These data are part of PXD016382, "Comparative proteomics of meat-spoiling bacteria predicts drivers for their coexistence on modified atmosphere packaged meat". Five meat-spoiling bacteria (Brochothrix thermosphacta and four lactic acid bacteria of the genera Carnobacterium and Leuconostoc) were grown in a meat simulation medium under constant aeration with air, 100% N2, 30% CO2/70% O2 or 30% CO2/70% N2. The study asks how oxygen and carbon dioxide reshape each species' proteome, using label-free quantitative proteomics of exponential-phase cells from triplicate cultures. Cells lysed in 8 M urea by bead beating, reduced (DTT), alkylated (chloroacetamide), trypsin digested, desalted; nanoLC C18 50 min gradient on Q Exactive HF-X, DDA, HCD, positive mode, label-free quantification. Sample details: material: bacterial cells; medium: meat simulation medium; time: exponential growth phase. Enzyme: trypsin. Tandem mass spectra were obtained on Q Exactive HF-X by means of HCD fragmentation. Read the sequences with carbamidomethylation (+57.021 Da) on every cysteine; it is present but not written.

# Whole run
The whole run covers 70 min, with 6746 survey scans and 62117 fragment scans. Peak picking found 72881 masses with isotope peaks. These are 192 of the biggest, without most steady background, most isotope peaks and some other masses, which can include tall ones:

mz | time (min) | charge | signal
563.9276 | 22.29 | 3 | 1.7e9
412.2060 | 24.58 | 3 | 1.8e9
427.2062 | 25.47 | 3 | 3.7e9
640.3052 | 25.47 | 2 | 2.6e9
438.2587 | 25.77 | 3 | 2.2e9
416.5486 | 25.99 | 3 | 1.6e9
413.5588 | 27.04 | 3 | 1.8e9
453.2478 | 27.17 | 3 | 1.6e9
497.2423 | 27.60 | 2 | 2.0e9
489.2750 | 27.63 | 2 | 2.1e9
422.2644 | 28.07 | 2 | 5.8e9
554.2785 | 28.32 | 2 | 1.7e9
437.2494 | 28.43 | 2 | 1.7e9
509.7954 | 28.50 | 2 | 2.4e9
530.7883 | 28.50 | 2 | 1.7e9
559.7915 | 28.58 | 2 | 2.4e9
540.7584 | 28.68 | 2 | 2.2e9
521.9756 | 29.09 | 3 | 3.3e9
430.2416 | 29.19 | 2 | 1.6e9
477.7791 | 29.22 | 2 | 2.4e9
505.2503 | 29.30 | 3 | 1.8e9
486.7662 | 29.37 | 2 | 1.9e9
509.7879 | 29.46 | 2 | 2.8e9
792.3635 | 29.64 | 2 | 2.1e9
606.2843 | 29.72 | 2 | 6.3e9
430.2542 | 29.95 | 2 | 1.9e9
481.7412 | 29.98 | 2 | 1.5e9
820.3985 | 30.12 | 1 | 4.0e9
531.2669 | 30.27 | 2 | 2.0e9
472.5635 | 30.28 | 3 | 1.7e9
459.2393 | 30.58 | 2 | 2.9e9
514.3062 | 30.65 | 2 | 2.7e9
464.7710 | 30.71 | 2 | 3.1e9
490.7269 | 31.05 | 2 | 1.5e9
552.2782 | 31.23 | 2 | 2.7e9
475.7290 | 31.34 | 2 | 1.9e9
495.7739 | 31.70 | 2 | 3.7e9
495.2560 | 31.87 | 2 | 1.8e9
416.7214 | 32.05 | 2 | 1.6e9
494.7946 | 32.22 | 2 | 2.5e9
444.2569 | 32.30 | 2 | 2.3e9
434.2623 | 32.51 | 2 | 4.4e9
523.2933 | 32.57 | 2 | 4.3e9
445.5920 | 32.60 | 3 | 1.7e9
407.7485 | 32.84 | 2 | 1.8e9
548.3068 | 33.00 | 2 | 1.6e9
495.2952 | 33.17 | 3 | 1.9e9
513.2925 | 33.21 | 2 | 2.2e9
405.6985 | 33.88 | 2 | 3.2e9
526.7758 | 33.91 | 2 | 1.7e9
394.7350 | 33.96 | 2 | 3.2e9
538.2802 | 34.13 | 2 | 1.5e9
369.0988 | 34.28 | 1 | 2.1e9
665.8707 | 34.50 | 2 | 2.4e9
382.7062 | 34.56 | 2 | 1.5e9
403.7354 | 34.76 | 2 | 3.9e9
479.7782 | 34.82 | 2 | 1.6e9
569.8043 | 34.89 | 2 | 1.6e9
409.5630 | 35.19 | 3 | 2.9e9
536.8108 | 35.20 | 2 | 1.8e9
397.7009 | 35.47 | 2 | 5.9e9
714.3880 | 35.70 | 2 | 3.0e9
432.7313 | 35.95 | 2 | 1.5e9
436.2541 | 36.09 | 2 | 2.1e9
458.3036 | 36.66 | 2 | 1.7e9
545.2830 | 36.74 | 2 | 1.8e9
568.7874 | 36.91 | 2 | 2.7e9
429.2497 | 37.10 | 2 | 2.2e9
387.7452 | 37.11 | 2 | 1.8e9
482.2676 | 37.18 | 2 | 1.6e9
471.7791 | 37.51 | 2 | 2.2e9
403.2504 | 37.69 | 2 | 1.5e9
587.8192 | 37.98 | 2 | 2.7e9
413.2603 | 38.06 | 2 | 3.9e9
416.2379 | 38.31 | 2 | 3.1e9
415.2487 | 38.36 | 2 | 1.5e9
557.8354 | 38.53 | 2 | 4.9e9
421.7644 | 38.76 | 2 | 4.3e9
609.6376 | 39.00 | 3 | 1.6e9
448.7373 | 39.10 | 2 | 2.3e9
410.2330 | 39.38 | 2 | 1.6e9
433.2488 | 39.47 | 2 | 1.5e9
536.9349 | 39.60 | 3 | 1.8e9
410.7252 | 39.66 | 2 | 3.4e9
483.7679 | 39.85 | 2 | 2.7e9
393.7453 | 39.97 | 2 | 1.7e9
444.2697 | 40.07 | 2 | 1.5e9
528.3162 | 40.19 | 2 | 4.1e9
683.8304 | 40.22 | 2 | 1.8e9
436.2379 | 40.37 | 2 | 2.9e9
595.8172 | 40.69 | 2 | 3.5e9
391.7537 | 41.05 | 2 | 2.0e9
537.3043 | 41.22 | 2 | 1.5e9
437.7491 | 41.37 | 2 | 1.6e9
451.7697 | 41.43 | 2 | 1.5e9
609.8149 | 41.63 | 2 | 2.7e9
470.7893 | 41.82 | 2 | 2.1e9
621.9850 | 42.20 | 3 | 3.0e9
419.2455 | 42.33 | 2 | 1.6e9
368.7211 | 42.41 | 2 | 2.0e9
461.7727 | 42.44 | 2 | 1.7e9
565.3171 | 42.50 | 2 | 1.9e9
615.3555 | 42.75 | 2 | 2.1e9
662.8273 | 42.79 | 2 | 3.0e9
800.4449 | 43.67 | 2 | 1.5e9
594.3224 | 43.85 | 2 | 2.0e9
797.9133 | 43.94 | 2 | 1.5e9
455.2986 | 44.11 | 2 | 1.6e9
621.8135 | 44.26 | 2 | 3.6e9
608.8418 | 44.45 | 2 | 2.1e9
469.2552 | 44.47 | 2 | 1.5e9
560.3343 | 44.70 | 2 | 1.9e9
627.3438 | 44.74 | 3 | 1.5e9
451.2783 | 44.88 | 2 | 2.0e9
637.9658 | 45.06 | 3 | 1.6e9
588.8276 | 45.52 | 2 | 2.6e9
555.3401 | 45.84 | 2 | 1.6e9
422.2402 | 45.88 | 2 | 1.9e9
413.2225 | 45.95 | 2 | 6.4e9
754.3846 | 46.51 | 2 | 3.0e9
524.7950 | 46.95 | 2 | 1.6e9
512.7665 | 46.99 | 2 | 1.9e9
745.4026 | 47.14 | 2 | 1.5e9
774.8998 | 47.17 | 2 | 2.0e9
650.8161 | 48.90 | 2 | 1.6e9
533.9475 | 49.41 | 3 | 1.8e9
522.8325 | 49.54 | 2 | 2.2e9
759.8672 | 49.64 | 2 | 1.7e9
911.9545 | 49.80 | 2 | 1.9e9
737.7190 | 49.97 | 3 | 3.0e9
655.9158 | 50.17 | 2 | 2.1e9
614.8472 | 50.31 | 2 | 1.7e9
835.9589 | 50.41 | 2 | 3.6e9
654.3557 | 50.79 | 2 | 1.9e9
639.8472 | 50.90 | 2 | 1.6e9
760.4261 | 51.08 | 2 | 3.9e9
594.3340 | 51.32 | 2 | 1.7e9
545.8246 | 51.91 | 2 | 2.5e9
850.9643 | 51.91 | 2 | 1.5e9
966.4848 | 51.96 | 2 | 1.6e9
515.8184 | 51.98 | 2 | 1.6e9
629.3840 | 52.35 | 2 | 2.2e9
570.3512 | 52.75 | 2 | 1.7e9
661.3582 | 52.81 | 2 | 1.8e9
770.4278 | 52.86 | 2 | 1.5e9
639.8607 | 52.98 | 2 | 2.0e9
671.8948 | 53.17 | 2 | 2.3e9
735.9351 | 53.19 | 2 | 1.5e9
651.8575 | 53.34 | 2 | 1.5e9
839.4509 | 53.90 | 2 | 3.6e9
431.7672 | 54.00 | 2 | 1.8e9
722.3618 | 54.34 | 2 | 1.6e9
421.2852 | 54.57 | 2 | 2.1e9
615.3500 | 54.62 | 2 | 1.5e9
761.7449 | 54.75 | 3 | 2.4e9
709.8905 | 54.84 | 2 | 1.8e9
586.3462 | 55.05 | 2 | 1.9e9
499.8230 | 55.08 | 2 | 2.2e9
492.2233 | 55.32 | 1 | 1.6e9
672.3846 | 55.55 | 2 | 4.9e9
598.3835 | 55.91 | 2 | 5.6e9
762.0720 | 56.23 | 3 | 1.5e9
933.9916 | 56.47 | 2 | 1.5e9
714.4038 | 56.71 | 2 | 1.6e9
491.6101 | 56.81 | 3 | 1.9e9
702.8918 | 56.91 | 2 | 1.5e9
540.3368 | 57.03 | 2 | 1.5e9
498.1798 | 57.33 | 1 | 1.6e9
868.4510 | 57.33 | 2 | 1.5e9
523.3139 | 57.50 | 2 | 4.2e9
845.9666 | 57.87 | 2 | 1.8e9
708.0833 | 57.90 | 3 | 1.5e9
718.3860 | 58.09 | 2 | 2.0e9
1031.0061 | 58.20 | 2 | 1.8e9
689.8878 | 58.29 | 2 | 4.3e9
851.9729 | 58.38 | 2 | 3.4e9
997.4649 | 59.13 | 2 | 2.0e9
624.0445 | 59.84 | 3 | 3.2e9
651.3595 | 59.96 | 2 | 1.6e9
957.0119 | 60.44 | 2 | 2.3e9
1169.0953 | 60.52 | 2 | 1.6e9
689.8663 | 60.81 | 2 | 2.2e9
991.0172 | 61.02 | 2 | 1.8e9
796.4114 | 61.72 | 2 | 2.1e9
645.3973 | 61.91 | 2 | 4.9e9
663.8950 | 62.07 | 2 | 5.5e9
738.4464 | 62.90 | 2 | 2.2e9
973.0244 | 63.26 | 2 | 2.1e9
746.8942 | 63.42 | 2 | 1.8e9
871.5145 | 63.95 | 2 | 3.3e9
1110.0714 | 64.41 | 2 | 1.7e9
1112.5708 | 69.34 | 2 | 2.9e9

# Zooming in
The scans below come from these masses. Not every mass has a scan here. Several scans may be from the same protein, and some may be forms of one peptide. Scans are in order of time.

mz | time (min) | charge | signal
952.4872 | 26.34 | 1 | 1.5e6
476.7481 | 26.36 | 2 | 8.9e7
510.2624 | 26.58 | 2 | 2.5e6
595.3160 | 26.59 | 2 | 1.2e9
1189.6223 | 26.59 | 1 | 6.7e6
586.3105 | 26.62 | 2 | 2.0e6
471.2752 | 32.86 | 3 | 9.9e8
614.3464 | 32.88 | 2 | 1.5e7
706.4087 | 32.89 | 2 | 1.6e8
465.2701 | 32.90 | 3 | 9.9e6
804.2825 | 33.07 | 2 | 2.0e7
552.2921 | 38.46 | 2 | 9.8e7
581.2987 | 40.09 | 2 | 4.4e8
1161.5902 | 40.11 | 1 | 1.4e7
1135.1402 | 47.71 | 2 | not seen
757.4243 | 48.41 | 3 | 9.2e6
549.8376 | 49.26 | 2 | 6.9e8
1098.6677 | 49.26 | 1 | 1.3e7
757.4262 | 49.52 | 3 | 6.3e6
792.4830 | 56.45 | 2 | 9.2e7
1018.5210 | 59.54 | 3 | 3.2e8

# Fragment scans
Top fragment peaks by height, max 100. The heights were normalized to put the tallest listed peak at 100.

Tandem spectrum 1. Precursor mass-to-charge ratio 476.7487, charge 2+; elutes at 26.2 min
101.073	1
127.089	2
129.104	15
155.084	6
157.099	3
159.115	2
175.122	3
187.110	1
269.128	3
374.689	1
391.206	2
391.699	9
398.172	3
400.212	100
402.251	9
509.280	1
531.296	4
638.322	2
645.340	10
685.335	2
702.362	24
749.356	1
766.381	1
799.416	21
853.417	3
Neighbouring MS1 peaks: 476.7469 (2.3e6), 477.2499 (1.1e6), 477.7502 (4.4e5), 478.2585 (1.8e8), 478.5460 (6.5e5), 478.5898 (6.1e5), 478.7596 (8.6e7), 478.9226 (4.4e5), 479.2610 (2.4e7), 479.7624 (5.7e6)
Sequence: VSQESGFAK (prob. 0.90)
Assigned peaks: 101.073 (immonium Q) | 129.104 (y1-18) | 159.115 (a2) | 187.110 (b2) | 374.689 (y7-18^2) | 509.280 (y5) | 638.322 (y6) | 749.356 (y7-17) | 766.381 (y7) | 853.417 (y8)

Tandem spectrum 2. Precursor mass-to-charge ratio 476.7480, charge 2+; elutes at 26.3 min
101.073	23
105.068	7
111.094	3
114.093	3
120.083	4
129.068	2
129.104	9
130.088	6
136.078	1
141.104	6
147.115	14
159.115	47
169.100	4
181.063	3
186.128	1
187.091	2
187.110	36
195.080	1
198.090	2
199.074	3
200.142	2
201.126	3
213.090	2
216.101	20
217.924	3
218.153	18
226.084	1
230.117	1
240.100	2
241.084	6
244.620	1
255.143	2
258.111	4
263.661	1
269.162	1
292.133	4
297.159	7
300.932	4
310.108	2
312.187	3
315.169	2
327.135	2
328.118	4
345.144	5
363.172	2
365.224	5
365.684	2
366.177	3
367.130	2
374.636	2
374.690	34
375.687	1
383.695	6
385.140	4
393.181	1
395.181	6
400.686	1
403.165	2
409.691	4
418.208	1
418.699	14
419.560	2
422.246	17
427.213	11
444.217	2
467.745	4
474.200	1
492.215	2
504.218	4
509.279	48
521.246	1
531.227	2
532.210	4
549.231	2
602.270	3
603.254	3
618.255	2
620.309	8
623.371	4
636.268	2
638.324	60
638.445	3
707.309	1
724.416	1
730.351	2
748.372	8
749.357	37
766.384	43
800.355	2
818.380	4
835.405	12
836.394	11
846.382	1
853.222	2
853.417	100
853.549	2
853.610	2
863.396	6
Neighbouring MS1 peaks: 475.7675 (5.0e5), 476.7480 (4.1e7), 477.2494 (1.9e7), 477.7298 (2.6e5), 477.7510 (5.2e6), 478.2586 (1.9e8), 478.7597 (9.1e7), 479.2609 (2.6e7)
The same precursor as scan 1 and at about the same time. The peaks in common include scan 1's b2, y5, y6, y7 and y8.
Sequence: VSQESGFAK (prob. 0.99)
Assigned peaks: 101.073 (immonium Q) | 120.083 (immonium F) | 129.104 (y1-18) | 130.088 (y1-17) | 147.115 (y1) | 159.115 (a2) | 169.100 (b2-18) | 187.110 (b2) | 198.090 (int(SQ-18)) | 200.142 (y2-18) | 201.126 (y2-17) | 216.101 (int(SQ)) | 218.153 (y2) | 230.117 (int(QE-28)) | 240.100 (int(QE-18)) | 255.143 (y5^2) | 258.111 (int(QE)) | 292.133 (int(SGF)) | 297.159 (b3-18) | 315.169 (b3) | 327.135 (int(SQE-18)) | 345.144 (int(SQE)) | 363.172 (int(SGFA)) | 365.224 (y3) | 374.690 (y7-18^2) | 383.695 (y7^2) | 418.208 (y8-18^2) | 418.699 (y8-17^2) | 422.246 (y4) | 427.213 (y8^2) | 444.217 (b4) | 467.745 (precursor-18^2) | 509.279 (y5) | 620.309 (y6-18) | 638.324 (y6) | 748.372 (y7-18) | 749.357 (y7-17) | 766.384 (y7) | 835.405 (y8-18) | 836.394 (y8-17) | 853.417 (y8)

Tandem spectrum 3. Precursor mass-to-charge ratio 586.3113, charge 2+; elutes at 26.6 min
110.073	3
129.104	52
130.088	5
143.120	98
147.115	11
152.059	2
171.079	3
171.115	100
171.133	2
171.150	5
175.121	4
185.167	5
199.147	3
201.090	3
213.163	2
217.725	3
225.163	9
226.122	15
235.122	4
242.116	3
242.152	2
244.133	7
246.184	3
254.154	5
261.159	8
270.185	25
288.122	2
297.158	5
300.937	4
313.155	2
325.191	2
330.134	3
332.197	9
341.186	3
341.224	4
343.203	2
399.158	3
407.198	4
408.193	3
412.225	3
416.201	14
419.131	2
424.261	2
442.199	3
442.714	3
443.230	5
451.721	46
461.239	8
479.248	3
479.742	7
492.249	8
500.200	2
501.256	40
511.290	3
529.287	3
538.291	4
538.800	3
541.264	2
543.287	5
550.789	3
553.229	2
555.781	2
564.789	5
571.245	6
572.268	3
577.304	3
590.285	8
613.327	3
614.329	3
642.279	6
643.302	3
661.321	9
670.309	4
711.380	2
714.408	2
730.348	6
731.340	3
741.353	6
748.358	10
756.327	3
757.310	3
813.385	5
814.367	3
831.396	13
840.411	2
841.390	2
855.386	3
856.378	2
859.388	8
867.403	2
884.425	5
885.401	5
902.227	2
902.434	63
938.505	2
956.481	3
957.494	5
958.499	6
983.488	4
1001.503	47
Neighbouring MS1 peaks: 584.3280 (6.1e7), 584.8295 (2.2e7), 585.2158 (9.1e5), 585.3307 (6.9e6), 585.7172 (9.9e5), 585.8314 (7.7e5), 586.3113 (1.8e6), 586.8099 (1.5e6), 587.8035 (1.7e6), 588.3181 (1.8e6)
Sequence: AVVAT[Dehydrated]SAEEANK (prob. 0.85); or AVVATS[Dehydrated]AEEANK (prob. 0.05)
Assigned peaks (best match): 129.104 (y1-18) | 130.088 (y1-17) | 143.120 (a2) | 147.115 (y1) | 171.079 (int(T[Dehydrated]S)) | 171.115 (b2) | 171.150 (int(VV-28)) | 199.147 (int(VV)) | 201.090 (int(AE)) | 242.116 (int(AT[Dehydrated]S)) | 244.133 (y2-17) | 254.154 (int(VAT[Dehydrated])) | 261.159 (y2) | 270.185 (b3) | 288.122 (int(SAE)) | 313.155 (int(AT[Dehydrated]SA)) | 330.134 (int(AEE)) | 332.197 (y3) | 341.186 (int(VAT[Dehydrated]S)) | 341.224 (b4) | 407.198 (y8-18^2) | 416.201 (y8^2) | 424.261 (b5) | 442.714 (y9-18^2) | 443.230 (y4-18) | 451.721 (y9^2) | 461.239 (y4) | 492.249 (y10-18^2) | 501.256 (y10^2) | 511.290 (b6) | 550.789 (y11^2) | 577.304 (precursor-18^2) | 590.285 (y5) | 661.321 (y6) | 711.380 (b8) | 730.348 (y7-18) | 748.358 (y7) | 813.385 (y8-18) | 814.367 (y8-17) | 831.396 (y8) | 884.425 (y9-18) | 885.401 (y9-17) | 902.434 (y9) | 983.488 (y10-18) | 1001.503 (y10)

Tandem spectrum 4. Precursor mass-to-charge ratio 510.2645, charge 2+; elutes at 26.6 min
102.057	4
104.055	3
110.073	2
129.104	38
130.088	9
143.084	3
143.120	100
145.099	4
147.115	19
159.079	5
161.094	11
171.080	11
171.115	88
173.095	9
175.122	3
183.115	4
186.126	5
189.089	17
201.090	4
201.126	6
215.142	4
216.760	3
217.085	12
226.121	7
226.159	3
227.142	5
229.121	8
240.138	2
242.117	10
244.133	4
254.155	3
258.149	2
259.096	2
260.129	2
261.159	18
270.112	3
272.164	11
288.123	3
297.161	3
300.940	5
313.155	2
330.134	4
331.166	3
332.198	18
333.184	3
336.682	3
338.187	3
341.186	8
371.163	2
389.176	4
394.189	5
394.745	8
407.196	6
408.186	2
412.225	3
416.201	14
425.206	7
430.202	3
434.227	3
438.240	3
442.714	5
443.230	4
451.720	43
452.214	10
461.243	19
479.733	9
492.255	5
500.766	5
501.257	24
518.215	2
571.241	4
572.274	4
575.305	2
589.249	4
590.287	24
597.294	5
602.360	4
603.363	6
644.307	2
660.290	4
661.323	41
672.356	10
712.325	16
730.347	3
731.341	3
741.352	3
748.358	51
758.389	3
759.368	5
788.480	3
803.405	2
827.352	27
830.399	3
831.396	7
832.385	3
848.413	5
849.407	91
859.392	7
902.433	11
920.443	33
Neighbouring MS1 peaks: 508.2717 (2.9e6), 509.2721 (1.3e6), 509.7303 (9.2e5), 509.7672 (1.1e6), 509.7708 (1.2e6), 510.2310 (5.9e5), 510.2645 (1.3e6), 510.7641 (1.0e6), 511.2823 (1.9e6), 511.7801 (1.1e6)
Compared with scan 3, this peptide measures about 152.09 Da lighter. The two peak together, so the shorter may have broken off the longer in the ion source. The peaks in common include that scan's y1, y2, y3, y4, y5, y6 and y7. Shifted by that mass, divided by the ion's charge: scan 3's b5 to 272.164 (b3 here), y10 to 849.407 (y8 here), y10^2 to 425.206 (y8^2 here).
Sequence: VATSAEEANK (prob. 0.99)
Assigned peaks: 102.057 (immonium E) | 129.104 (y1-18) | 130.088 (y1-17) | 143.120 (a2) | 145.099 (int(AT-28)) | 147.115 (y1) | 159.079 (int(SA)) | 161.094 (int(TS-28)) | 171.080 (int(TS-18)) | 171.115 (b2) | 173.095 (int(AT)) | 189.089 (int(TS)) | 201.090 (int(AE)) | 242.117 (int(ATS-18)) | 244.133 (y2-17) | 254.155 (b3-18) | 259.096 (int(EE)) | 260.129 (int(ATS)) | 261.159 (y2) | 270.112 (int(SAE-18)) | 272.164 (b3) | 288.123 (int(SAE)) | 330.134 (int(AEE)) | 331.166 (y6^2) | 332.198 (y3) | 341.186 (b4-18) | 412.225 (b5-18) | 416.201 (y8-18^2) | 425.206 (y8^2) | 443.230 (y4-18) | 451.720 (y9-18^2) | 452.214 (y9-17^2) | 461.243 (y4) | 501.257 (precursor-18^2) | 572.274 (y5-18) | 590.287 (y5) | 661.323 (y6) | 730.347 (y7-18) | 741.352 (b8-18) | 748.358 (y7) | 759.368 (b8) | 831.396 (y8-18) | 832.385 (y8-17) | 849.407 (y8) | 902.433 (y9-18) | 920.443 (y9)

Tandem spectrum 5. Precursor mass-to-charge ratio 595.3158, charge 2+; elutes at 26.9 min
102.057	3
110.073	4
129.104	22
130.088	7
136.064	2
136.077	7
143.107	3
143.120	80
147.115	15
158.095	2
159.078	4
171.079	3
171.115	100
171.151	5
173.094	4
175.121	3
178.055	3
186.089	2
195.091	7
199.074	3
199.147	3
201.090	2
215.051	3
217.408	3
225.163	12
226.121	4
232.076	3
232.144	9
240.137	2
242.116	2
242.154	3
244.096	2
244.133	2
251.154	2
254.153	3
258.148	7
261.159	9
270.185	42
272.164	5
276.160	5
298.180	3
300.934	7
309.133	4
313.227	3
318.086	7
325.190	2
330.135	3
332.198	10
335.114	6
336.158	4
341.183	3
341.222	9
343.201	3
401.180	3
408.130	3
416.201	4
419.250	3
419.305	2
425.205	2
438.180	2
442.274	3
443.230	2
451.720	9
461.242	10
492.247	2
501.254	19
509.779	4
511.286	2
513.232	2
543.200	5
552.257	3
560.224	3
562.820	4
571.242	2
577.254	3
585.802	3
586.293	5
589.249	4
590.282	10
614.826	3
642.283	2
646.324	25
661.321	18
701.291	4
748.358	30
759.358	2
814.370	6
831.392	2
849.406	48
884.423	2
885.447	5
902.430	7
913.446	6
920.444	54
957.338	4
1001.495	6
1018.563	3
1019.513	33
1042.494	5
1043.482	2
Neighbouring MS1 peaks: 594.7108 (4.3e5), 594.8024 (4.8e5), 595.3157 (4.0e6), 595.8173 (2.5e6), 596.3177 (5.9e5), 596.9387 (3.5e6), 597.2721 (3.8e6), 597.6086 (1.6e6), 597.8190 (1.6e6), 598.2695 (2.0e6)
Compared with scan 3, the neutral mass is about 18.01 Da heavier. The peaks in common include scan 3's b4, y1, y2, y3, y4, y5, y6 and y7. Shifted by that mass, divided by the ion's charge: that scan's b5 to 442.274, y8 to 849.406, y8^2 to 425.205, y9 to 920.444, y10 to 1019.513.
Sequence: AVVATSAEEANK (prob. 0.99)
Assigned peaks: 102.057 (immonium E) | 129.104 (y1-18) | 130.088 (y1-17) | 143.120 (a2) | 147.115 (y1) | 158.095 (int(AN-28)) | 159.078 (int(SA)) | 171.115 (b2) | 171.151 (int(VV-28)) | 173.094 (int(AT)) | 186.089 (int(AN)) | 199.147 (int(VV)) | 201.090 (int(AE)) | 244.133 (y2-17) | 254.153 (int(VAT-18)) | 261.159 (y2) | 270.185 (b3) | 272.164 (int(VAT)) | 313.227 (a4) | 330.135 (int(AEE)) | 332.198 (y3) | 341.222 (b4) | 416.201 (y8-18^2) | 425.205 (y8^2) | 442.274 (b5) | 443.230 (y4-18) | 451.720 (y9-18^2) | 461.242 (y4) | 501.254 (y10-18^2) | 590.282 (y5) | 661.321 (y6) | 748.358 (y7) | 831.392 (y8-18) | 849.406 (y8) | 902.430 (y9-18) | 920.444 (y9) | 1001.495 (y10-18) | 1019.513 (y10)

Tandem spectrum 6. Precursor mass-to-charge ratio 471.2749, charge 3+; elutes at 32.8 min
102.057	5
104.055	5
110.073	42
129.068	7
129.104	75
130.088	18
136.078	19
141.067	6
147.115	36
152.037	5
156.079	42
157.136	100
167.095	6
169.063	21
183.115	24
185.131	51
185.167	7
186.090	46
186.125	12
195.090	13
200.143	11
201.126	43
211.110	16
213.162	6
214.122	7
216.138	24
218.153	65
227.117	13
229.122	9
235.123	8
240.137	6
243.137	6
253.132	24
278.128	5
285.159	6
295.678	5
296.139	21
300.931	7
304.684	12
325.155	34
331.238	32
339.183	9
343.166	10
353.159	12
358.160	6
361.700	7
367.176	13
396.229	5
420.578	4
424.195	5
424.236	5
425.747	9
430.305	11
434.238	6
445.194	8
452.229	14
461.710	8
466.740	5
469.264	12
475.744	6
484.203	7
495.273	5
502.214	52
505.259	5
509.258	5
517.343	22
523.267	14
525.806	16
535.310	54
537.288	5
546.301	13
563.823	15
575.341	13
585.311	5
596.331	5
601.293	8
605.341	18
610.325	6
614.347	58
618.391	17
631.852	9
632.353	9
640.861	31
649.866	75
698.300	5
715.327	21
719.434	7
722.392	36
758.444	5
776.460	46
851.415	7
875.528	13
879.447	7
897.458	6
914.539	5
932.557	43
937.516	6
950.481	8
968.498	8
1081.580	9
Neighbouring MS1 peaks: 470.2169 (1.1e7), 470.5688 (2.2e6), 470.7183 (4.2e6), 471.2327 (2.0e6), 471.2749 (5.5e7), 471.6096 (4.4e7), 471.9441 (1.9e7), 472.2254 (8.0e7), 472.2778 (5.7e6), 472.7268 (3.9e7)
Sequence: LATGHGVGTTSVIAK (prob. 0.99)
Assigned peaks: 110.073 (immonium H) | 129.104 (y1-18) | 130.088 (y1-17) | 147.115 (y1) | 157.136 (a2) | 167.095 (int(GH-28)) | 185.131 (b2) | 185.167 (int(VI-28)) | 195.090 (int(GH)) | 200.143 (y2-18) | 201.126 (y2-17) | 213.162 (int(VI)) | 214.122 (int(GVG)) | 218.153 (y2) | 278.128 (int(TGH-18)) | 296.139 (int(TGH)) | 331.238 (y3) | 353.159 (int(TGHG)) | 367.176 (int(ATGH)) | 430.305 (y4) | 517.343 (y5) | 535.310 (y11^2) | 537.288 (b6) | 563.823 (y12^2) | 605.341 (y13-18^2) | 614.347 (y13^2) | 618.391 (y6) | 640.861 (y14-18^2) | 649.866 (y14^2) | 719.434 (y7) | 758.444 (y8-18) | 776.460 (y8) | 875.528 (y9) | 914.539 (y10-18) | 932.557 (y10) | 1081.580 (b12)

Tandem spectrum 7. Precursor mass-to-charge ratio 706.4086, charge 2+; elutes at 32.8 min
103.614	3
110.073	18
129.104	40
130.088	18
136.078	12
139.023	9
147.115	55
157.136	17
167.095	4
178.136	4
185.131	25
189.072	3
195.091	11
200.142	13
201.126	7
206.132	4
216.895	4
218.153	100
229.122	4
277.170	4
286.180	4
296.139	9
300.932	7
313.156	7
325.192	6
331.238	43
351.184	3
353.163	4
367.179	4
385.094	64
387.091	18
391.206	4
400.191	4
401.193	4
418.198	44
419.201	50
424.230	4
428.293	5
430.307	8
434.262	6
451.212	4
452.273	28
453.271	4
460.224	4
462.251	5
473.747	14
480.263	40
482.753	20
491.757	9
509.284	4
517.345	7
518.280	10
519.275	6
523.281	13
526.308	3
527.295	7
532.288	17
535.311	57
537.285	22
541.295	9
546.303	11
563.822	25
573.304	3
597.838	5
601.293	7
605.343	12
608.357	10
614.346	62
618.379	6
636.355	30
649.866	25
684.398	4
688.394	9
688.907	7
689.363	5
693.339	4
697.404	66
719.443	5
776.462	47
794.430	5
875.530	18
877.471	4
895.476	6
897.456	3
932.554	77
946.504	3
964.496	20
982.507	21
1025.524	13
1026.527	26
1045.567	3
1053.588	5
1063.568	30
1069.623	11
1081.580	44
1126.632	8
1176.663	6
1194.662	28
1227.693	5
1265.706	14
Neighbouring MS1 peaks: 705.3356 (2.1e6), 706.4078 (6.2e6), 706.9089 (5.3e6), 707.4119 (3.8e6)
Same neutral mass as scan 6, in a different charge state and at about the same time. Shared peaks include scan 6's y7, y8, y9, y10, y11^2, y12^2, y13^2 and y14^2.
Sequence: LATGHGVGTTSVIAK (prob. 0.99)
Assigned peaks: 110.073 (immonium H) | 129.104 (y1-18) | 130.088 (y1-17) | 147.115 (y1) | 157.136 (a2) | 167.095 (int(GH-28)) | 185.131 (b2) | 195.091 (int(GH)) | 200.142 (y2-18) | 201.126 (y2-17) | 218.153 (y2) | 286.180 (b3) | 296.139 (int(TGH)) | 325.192 (b4-18) | 331.238 (y3) | 351.184 (int(GHGV)) | 353.163 (int(TGHG)) | 367.179 (int(ATGH)) | 430.307 (y4) | 462.251 (b5-18) | 480.263 (b5) | 482.753 (b11-18^2) | 491.757 (b11^2) | 517.345 (y5) | 519.275 (b6-18) | 526.308 (y11-18^2) | 532.288 (b12-18^2) | 535.311 (y11^2) | 537.285 (b6) | 541.295 (b12^2) | 563.822 (y12^2) | 597.838 (b13^2) | 605.343 (y13-18^2) | 608.357 (a7) | 614.346 (y13^2) | 636.355 (b7) | 649.866 (y14^2) | 697.404 (precursor-18^2) | 719.443 (y7) | 776.462 (y8) | 794.430 (b9) | 875.530 (y9) | 877.471 (b10-18) | 895.476 (b10) | 932.554 (y10) | 964.496 (b11-18) | 982.507 (b11) | 1053.588 (a12) | 1063.568 (b12-18) | 1069.623 (y11) | 1081.580 (b12) | 1126.632 (y12) | 1176.663 (b13-18) | 1194.662 (b13) | 1227.693 (y13) | 1265.706 (b14)

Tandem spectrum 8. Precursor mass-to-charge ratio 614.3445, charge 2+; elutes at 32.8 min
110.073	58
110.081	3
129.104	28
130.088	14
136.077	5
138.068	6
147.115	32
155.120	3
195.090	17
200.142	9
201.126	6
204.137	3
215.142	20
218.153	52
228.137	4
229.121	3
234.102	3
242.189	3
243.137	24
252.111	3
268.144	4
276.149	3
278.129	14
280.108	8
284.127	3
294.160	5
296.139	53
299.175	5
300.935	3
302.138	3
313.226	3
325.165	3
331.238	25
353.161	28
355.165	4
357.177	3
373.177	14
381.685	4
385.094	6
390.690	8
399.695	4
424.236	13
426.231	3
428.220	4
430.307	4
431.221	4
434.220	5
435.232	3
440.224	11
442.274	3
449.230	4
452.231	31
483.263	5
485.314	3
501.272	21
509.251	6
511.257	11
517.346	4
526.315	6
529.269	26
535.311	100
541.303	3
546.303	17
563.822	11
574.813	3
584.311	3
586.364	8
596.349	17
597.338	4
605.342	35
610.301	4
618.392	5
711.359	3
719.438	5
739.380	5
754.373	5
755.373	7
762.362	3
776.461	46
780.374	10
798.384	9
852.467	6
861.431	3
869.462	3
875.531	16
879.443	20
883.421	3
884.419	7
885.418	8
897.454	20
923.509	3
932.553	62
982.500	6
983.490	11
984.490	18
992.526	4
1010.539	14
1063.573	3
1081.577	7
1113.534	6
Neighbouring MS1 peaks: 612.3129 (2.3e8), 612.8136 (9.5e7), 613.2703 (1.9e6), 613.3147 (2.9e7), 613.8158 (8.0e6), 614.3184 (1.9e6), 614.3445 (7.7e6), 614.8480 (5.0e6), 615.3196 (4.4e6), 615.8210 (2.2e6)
Against scan 7, this peptide measures about 184.13 Da lighter. The two peak together, so the shorter may have broken off the longer in the ion source. The peaks in common include scan 7's y4, y5, y7, y8, y9, y10, y11^2 and y12^2. Shifted by that mass: scan 7's b5 to 296.139 (b3 here), b6 to 353.161 (b4 here), b7 to 452.231 (b5 here), b9 to 610.301 (b7 here), b11 to 798.384 (b9 here).
Sequence: TGHGVGTTSVIAK (prob. 0.99)
Assigned peaks: 110.073 (immonium H) | 129.104 (y1-18) | 130.088 (y1-17) | 147.115 (y1) | 195.090 (int(GH)) | 200.142 (y2-18) | 201.126 (y2-17) | 218.153 (y2) | 252.111 (int(GHG)) | 268.144 (a3) | 278.129 (b3-18) | 294.160 (int(HGV)) | 296.139 (b3) | 313.226 (y3-18) | 325.165 (a4) | 331.238 (y3) | 353.161 (b4) | 390.690 (b9-18^2) | 399.695 (b9^2) | 424.236 (a5) | 430.307 (y4) | 434.220 (b5-18) | 440.224 (b10-18^2) | 449.230 (b10^2) | 452.231 (b5) | 509.251 (b6) | 517.346 (y5) | 535.311 (y11^2) | 563.822 (y12^2) | 605.342 (precursor-18^2) | 610.301 (b7) | 618.392 (y6) | 719.438 (y7) | 776.461 (y8) | 780.374 (b9-18) | 798.384 (b9) | 869.462 (a10) | 875.531 (y9) | 879.443 (b10-18) | 897.454 (b10) | 932.553 (y10) | 992.526 (b11-18) | 1010.539 (b11) | 1063.573 (b12-18) | 1081.577 (b12)

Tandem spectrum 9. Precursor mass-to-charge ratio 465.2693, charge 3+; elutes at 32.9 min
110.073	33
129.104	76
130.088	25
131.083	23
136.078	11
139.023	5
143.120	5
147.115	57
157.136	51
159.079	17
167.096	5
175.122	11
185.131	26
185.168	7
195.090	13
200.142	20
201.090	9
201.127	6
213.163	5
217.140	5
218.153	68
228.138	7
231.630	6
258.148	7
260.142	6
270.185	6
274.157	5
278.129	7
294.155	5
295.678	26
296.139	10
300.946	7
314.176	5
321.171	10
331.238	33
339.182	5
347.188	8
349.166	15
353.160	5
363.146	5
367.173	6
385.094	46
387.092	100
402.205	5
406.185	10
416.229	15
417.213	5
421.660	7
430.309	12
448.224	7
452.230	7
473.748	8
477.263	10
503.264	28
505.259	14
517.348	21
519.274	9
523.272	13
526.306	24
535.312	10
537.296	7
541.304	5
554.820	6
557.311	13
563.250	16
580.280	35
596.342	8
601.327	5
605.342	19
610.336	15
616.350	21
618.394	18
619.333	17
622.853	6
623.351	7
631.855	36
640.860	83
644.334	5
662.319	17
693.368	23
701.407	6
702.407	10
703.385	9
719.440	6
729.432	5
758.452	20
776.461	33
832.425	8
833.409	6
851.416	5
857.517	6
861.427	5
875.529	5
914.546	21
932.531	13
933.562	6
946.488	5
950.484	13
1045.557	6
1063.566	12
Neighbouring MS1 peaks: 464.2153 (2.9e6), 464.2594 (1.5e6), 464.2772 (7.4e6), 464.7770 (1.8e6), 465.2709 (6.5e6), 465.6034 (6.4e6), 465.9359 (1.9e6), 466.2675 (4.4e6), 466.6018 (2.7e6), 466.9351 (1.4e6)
Sequence: LAT[Dehydrated]GHGVGTTSVIAK (prob. 0.45)
Assigned peaks: 110.073 (immonium H) | 129.104 (y1-18) | 130.088 (y1-17) | 131.083 (int(GT-28)) | 147.115 (y1) | 157.136 (a2) | 159.079 (int(GT)) | 167.096 (int(GH-28)) | 185.131 (b2) | 185.168 (int(VI-28)) | 195.090 (int(GH)) | 200.142 (y2-18) | 201.127 (y2-17) | 213.163 (int(VI)) | 218.153 (y2) | 231.630 (b5^2) | 258.148 (int(VGT)) | 260.142 (b6^2) | 278.129 (int(T[Dehydrated]GH)) | 331.238 (y3) | 349.166 (int(AT[Dehydrated]GH)) | 430.309 (y4) | 473.748 (b11-18^2) | 519.274 (b6) | 526.306 (y11-18^2) | 535.312 (y11^2) | 554.820 (y12-18^2) | 596.342 (y13-18^2) | 605.342 (y13^2) | 618.394 (y6) | 631.855 (y14-18^2) | 640.860 (y14^2) | 702.407 (y7-17) | 719.440 (y7) | 758.452 (y8-18) | 776.461 (y8) | 857.517 (y9-18) | 875.529 (y9) | 914.546 (y10-18) | 946.488 (b11-18) | 1045.557 (b12-18) | 1063.566 (b12)

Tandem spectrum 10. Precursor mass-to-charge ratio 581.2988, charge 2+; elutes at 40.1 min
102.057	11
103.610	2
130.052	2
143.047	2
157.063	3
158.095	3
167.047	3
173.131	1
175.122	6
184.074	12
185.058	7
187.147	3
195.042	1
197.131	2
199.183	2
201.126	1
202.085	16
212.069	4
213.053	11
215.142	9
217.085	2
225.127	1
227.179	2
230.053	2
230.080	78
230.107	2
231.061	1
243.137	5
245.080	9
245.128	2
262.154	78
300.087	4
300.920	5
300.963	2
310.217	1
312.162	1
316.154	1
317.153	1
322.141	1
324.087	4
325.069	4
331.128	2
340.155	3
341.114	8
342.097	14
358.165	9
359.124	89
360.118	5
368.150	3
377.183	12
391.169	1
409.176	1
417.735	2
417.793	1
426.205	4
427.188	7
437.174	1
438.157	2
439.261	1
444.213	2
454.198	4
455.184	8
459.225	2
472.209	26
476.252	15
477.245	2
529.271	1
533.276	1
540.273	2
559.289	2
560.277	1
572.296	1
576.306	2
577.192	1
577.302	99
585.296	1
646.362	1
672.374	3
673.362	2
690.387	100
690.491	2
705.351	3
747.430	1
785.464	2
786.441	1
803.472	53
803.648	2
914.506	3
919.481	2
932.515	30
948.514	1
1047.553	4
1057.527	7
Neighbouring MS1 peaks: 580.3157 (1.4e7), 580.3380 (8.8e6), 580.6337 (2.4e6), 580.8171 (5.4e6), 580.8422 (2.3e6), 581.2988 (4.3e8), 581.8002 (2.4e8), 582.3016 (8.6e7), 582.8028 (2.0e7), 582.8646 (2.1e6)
Sequence: NDELITVDSR (prob. 0.99)
Assigned peaks: 102.057 (immonium E) | 158.095 (y1-17) | 173.131 (int(TV-28)) | 175.122 (y1) | 187.147 (int(IT-28)) | 197.131 (int(IT-18)) | 199.183 (int(LI-28)) | 201.126 (int(TV)) | 202.085 (a2) | 212.069 (b2-18) | 213.053 (b2-17) | 215.142 (int(IT)) | 217.085 (int(DE-28)) | 225.127 (int(EL-18)) | 227.179 (int(LI)) | 230.080 (b2) | 243.137 (int(EL)) | 245.080 (int(DE)) | 245.128 (y2-17) | 262.154 (y2) | 316.154 (int(TVD)) | 331.128 (a3) | 340.155 (int(DEL-18)) | 341.114 (b3-18) | 342.097 (b3-17) | 358.165 (int(DEL)) | 359.124 (b3) | 377.183 (y3) | 444.213 (a4) | 454.198 (b4-18) | 455.184 (b4-17) | 459.225 (y4-17) | 472.209 (b4) | 476.252 (y4) | 559.289 (y5-18) | 560.277 (y5-17) | 572.296 (precursor-18^2) | 577.302 (y5) | 585.296 (b5) | 672.374 (y6-18) | 673.362 (y6-17) | 690.387 (y6) | 785.464 (y7-18) | 786.441 (y7-17) | 803.472 (y7) | 914.506 (y8-18) | 932.515 (y8) | 1047.553 (y9)

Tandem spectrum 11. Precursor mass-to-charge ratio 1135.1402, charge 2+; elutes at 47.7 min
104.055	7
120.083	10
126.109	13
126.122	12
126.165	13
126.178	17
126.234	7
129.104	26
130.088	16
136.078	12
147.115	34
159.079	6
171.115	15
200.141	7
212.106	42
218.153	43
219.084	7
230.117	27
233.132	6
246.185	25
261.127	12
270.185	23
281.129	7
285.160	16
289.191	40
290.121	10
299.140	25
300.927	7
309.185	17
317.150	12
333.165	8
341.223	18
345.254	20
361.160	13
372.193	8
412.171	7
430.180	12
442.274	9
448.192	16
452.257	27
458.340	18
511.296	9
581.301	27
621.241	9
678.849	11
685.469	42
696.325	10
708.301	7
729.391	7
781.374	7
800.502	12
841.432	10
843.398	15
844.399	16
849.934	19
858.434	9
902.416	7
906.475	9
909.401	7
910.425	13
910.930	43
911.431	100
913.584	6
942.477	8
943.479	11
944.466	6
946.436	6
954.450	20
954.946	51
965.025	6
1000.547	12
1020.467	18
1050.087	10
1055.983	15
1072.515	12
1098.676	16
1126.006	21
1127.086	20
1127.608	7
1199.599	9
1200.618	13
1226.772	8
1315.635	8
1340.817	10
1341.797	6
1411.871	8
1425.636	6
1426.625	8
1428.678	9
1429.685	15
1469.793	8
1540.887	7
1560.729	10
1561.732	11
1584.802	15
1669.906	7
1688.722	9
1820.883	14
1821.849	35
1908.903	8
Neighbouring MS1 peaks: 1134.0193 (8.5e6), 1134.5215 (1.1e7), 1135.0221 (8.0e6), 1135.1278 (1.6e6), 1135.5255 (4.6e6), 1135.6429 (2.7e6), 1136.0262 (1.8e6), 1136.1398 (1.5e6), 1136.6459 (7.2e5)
Against scan 5, this peptide measures about 1079.65 Da heavier. The peaks in common include scan 5's b2, b3, b4, b5 and y1. Moved by the same mass, divided by the ion's charge: scan 5's y2 to 1340.817 (y13 here), y4 to 1540.887 (y15 here), y8^2 to 965.025 (y19^2 here).
Sequence: AVVATSAEEANKNAIDGGILVVK (prob. 0.99)
Assigned peaks: 129.104 (y1-18) | 130.088 (y1-17) | 147.115 (y1) | 171.115 (b2) | 246.185 (y2) | 270.185 (b3) | 341.223 (b4) | 345.254 (y3) | 442.274 (b5) | 458.340 (y4) | 511.296 (b6-18) | 678.849 (b14^2) | 685.469 (y7) | 729.391 (b8) | 800.502 (y8) | 849.934 (b18^2) | 858.434 (b9) | 906.475 (b19^2) | 913.584 (y9) | 965.025 (y19^2) | 1000.547 (y20^2) | 1050.087 (y21^2) | 1098.676 (y11) | 1226.772 (y12) | 1340.817 (y13) | 1469.793 (b15) | 1540.887 (y15) | 1584.802 (b16)
Another precursor seems to contribute: ASAMSPYMNDKEVFDEYAAK, charge 2, m/z 1134.02; its peaks: 159.079 (b2) | 218.153 (y2) | 230.117 (b3) | 289.191 (y3) | 361.160 (b4) | 448.192 (b5) | 452.257 (y4) | 581.301 (y5) | 696.325 (y6) | 843.398 (y7) | 1428.678 (y12)

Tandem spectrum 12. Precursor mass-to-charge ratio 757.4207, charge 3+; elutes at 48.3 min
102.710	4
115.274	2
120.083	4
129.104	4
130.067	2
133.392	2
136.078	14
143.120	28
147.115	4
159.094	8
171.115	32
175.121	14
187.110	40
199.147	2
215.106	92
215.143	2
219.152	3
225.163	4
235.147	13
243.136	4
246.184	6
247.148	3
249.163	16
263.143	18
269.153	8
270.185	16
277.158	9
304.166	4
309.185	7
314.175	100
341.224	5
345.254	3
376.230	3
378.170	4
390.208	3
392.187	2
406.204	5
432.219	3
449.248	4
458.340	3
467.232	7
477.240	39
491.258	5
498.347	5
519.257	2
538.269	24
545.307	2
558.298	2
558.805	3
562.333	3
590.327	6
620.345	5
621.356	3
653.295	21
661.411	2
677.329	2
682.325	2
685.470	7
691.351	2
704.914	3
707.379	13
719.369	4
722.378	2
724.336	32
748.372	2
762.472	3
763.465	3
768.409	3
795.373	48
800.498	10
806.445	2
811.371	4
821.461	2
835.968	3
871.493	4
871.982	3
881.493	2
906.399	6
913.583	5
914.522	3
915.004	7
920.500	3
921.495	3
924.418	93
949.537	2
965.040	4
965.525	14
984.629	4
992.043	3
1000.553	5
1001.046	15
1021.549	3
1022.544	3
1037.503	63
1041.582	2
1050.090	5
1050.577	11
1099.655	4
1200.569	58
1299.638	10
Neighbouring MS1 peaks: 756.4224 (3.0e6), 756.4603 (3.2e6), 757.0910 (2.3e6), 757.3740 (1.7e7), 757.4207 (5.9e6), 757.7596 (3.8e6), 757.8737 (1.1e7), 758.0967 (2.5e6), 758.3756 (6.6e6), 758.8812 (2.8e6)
Relative to scan 11, the neutral mass is about 0.97 Da heavier. Recurring here: that scan's b4, y1, y2, y3, y4, y7, y8 and y9. Shifted by that mass, divided by the ion's charge: scan 11's y11 to 1099.655, y19^2 to 965.525, y20^2 to 1001.046, y21^2 to 1050.577.
Sequence: AVVATSAEEANKN[Deamidated]AIDGGILVVK (prob. 0.95)
Assigned peaks: 129.104 (y1-18) | 143.120 (a2) | 147.115 (y1) | 171.115 (b2) | 246.184 (y2) | 270.185 (b3) | 341.224 (b4) | 345.254 (y3) | 458.340 (y4) | 685.470 (y7) | 800.498 (y8) | 835.968 (y16^2) | 913.583 (y9) | 915.004 (y18^2) | 965.525 (y19^2) | 984.629 (y10) | 992.043 (y20-18^2) | 1001.046 (y20^2) | 1050.577 (y21^2) | 1099.655 (y11)

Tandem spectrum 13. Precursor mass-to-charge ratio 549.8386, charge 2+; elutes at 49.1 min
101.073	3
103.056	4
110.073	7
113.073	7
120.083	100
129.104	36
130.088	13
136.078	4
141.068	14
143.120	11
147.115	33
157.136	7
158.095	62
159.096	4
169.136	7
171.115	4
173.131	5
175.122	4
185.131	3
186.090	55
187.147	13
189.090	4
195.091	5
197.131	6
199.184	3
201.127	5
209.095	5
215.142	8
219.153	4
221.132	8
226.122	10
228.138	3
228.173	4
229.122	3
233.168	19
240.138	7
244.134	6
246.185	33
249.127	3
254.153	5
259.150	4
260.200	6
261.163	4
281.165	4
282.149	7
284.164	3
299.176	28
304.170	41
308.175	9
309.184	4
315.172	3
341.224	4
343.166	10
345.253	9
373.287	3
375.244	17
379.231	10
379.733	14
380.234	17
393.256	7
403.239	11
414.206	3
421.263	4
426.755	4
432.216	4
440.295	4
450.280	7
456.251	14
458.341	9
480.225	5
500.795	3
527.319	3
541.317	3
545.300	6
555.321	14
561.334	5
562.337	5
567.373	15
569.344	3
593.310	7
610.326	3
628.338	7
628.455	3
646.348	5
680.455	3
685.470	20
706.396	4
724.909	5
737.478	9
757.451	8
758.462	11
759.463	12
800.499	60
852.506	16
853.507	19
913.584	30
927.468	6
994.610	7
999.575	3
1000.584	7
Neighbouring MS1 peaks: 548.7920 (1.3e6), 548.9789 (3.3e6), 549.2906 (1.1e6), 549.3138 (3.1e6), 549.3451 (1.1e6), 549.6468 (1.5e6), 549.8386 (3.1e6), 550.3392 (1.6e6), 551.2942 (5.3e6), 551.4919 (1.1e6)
Against scan 11, this peptide measures about 1170.60 Da lighter. The peaks in common include scan 11's y1, y2, y3, y4, y7, y8 and y9. Moved by the same mass: scan 11's b16 to 414.206 (b4 here).
Sequence: NAIDGGILVVK (prob. 0.99)
Assigned peaks: 129.104 (y1-18) | 130.088 (y1-17) | 147.115 (y1) | 158.095 (a2) | 186.090 (b2) | 228.138 (int(GGI)) | 228.173 (y2-18) | 246.185 (y2) | 281.165 (b3-18) | 282.149 (b3-17) | 299.176 (b3) | 341.224 (int(GGIL)) | 343.166 (int(IDGG)) | 345.253 (y3) | 414.206 (b4) | 458.341 (y4) | 685.470 (y7) | 800.499 (y8) | 913.584 (y9)

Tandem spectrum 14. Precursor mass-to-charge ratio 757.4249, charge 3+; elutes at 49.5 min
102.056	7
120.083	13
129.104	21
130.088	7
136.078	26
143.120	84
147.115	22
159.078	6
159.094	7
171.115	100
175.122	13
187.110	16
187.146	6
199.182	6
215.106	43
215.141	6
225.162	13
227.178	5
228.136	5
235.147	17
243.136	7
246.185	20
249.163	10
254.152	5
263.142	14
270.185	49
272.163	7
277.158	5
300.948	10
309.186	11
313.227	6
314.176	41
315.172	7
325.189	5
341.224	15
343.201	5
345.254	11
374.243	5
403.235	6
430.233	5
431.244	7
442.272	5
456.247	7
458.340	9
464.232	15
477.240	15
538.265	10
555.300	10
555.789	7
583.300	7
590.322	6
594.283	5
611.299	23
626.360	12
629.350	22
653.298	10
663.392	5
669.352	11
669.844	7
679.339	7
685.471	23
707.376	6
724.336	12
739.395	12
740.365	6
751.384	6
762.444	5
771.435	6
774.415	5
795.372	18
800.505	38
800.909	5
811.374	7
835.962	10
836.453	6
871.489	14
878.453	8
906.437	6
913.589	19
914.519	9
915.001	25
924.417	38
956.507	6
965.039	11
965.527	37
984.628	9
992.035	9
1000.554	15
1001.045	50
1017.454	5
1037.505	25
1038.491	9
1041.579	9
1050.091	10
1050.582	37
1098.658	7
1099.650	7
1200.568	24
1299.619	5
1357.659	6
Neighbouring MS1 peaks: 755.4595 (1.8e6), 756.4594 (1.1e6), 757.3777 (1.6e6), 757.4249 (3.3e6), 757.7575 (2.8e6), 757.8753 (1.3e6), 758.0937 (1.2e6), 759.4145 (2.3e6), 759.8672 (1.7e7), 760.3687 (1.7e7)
Same precursor as scan 12. The peaks in common include that scan's y9, y10, y11, y16^2, y18^2, y19^2, y20^2 and y21^2.
Sequence: AVVATSAEEANKN[Deamidated]AIDGGILVVK (prob. 0.65); or AVVATSAEEAN[Deamidated]KNAIDGGILVVK (prob. 0.30)
Assigned peaks (best match): 102.056 (immonium E) | 129.104 (y1-18) | 130.088 (y1-17) | 143.120 (a2) | 147.115 (y1) | 159.078 (int(SA)) | 171.115 (b2) | 199.182 (int(IL-28)) | 227.178 (int(IL)) | 228.136 (int(GGI)) | 246.185 (y2) | 254.152 (int(VAT-18)) | 270.185 (b3) | 272.163 (int(VAT)) | 313.227 (a4) | 315.172 (int(KN[Deamidated]A)) | 341.224 (b4) | 345.254 (y3) | 442.272 (b5) | 458.340 (y4) | 679.339 (b14^2) | 685.471 (y7) | 762.444 (y15-18^2) | 771.435 (y15^2) | 800.505 (y8) | 835.962 (y16^2) | 871.489 (y17^2) | 913.589 (y9) | 915.001 (y18^2) | 956.507 (y19-18^2) | 965.527 (y19^2) | 984.628 (y10) | 992.035 (y20-18^2) | 1001.045 (y20^2) | 1041.579 (y21-18^2) | 1050.582 (y21^2) | 1099.650 (y11)

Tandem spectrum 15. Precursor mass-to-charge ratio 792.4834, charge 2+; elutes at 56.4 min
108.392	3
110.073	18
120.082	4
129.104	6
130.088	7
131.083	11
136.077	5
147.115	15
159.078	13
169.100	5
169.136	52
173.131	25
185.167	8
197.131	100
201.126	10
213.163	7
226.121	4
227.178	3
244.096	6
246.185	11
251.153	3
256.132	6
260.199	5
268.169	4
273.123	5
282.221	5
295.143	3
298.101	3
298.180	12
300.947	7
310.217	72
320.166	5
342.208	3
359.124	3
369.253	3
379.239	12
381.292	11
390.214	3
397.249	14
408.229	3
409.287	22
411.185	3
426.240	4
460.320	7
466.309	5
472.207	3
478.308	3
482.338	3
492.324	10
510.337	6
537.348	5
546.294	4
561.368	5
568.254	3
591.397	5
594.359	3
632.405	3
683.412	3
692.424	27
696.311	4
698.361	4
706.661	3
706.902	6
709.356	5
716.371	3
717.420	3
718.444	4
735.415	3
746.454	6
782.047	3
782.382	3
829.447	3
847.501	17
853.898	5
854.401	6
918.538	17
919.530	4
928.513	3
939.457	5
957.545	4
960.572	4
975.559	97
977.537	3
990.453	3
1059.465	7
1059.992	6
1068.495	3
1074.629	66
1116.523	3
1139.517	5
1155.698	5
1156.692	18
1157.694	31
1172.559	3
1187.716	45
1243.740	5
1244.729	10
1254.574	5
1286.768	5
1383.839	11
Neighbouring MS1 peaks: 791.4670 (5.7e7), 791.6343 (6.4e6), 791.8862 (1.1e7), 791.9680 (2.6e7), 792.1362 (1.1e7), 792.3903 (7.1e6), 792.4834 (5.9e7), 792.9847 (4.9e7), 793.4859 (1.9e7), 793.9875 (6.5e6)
Sequence: SIPVIVGATNATSLIK (prob. 0.99)
Assigned peaks: 129.104 (y1-18) | 130.088 (y1-17) | 147.115 (y1) | 169.136 (int(PV-28)) | 173.131 (a2) | 185.167 (int(VI-28)) | 197.131 (int(PV)) | 201.126 (b2) | 213.163 (int(VI)) | 227.178 (int(LI)) | 260.199 (y2) | 298.180 (b3) | 310.217 (int(IPV)) | 369.253 (a4) | 379.239 (b4-18) | 397.249 (b4) | 409.287 (int(PVIV)) | 460.320 (y4) | 466.309 (int(PVIVG)) | 482.338 (a5) | 492.324 (b5-18) | 510.337 (b5) | 537.348 (int(PVIVGA)) | 561.368 (y5) | 591.397 (b6-18) | 594.359 (y12^2) | 632.405 (y6) | 683.412 (y14-18^2) | 692.424 (y14^2) | 746.454 (y7) | 847.501 (y8) | 918.538 (y9) | 957.545 (y10-18) | 975.559 (y10) | 1074.629 (y11) | 1187.716 (y12) | 1383.839 (y14)

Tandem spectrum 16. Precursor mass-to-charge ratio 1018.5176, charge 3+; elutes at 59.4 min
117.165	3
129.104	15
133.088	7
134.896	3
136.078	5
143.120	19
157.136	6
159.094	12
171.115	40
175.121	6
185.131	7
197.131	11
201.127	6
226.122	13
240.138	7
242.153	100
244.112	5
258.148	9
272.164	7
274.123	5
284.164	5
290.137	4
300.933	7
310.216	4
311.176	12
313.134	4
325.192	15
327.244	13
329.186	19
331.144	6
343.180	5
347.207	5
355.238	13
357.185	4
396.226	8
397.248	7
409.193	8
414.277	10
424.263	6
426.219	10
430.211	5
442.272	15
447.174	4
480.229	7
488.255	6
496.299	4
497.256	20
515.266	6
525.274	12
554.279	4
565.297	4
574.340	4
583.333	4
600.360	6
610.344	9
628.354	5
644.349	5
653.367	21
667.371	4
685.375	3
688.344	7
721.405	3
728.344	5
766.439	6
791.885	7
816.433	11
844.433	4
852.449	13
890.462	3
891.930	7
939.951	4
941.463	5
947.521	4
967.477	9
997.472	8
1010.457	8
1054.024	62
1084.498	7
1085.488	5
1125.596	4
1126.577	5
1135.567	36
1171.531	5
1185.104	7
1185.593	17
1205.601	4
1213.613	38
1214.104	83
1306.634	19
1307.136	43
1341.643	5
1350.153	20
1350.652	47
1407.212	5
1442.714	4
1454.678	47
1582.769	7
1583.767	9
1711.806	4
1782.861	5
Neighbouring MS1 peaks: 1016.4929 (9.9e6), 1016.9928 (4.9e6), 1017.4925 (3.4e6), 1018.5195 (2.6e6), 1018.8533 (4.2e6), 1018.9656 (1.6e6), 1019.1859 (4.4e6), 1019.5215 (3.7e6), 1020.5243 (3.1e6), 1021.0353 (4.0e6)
Sequence: GLALSWGVYPQVAEKPSSTDDMFNLATR (prob. 0.99)
Assigned peaks: 136.078 (immonium Y) | 143.120 (a2) | 159.094 (immonium W) | 171.115 (b2) | 175.121 (y1) | 242.153 (b3) | 272.164 (int(ALS)) | 311.176 (int(AEK-18)) | 313.134 (int(SWG-18)) | 325.192 (int(PQV)) | 327.244 (a4) | 329.186 (int(AEK)) | 331.144 (int(SWG)) | 343.180 (int(WGV)) | 347.207 (y3) | 355.238 (b4) | 396.226 (int(PQVA)) | 414.277 (a5) | 424.263 (b5-18) | 430.211 (int(SWGV)) | 442.272 (b5) | 488.255 (int(VYPQ)) | 525.274 (int(PQVAE)) | 574.340 (y5) | 600.360 (a6) | 610.344 (b6-18) | 628.354 (b6) | 653.367 (int(PQVAEK)) | 667.371 (b7-18) | 685.375 (b7) | 721.405 (y6) | 766.439 (b8-18) | 791.885 (y14^2) | 852.449 (y7) | 891.930 (y16^2) | 941.463 (y17^2) | 947.521 (b9) | 967.477 (y8) | 1054.024 (y19^2) | 1135.567 (y20^2) | 1185.104 (y21^2) | 1213.613 (y22^2) | 1214.104 (y22^2 M+1) | 1306.634 (y23^2) | 1307.136 (y23^2 M+1) | 1341.643 (y24-17^2) | 1350.153 (y24^2) | 1350.652 (y24^2 M+1) | 1454.678 (y13) | 1582.769 (y14) | 1583.767 (y14 M+1) | 1711.806 (y15) | 1782.861 (y16)

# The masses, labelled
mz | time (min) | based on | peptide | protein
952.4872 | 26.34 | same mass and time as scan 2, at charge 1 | VSQESGFAK | pyk
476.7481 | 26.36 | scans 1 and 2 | VSQESGFAK | pyk
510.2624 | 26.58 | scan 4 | VATSAEEANK | pyk
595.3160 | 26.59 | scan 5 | AVVATSAEEANK | pyk
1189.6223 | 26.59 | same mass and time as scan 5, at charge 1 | AVVATSAEEANK | pyk
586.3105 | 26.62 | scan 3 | AVVAT[Dehydrated]SAEEANK (site uncertain) | pyk
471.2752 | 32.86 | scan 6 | LATGHGVGTTSVIAK | pyk
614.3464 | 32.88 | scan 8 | TGHGVGTTSVIAK | pyk
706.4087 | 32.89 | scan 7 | LATGHGVGTTSVIAK | pyk
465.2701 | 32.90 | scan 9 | LAT[Dehydrated]GHGVGTTSVIAK (only a guess) | pyk, if the peptide is right
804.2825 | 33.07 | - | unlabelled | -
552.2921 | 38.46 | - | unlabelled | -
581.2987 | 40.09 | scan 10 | NDELITVDSR | pyk
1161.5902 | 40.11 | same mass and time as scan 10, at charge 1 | NDELITVDSR | pyk
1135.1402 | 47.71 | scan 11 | AVVATSAEEANKNAIDGGILVVK | pyk
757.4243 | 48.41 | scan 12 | AVVATSAEEANKN[Deamidated]AIDGGILVVK | pyk
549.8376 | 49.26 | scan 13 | NAIDGGILVVK | pyk
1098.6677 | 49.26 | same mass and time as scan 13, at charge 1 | NAIDGGILVVK | pyk
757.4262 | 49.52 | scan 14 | AVVATSAEEANKN[Deamidated]AIDGGILVVK (site uncertain) | pyk
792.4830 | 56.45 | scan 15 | SIPVIVGATNATSLIK | pyk
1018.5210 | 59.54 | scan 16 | GLALSWGVYPQVAEKPSSTDDMFNLATR | pyk

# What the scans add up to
- Scans 1, 2, 3, 4, 5, 6, 7, 8, 10, 11, 12, 13, 14, 15 and 16: 10 peptides of Pyruvate kinase (pyk, A0A2R8A0K1). These scans cover residues 409-445, 476-513 and 548-573 of its 585 residues. Scan 9 may belong here too.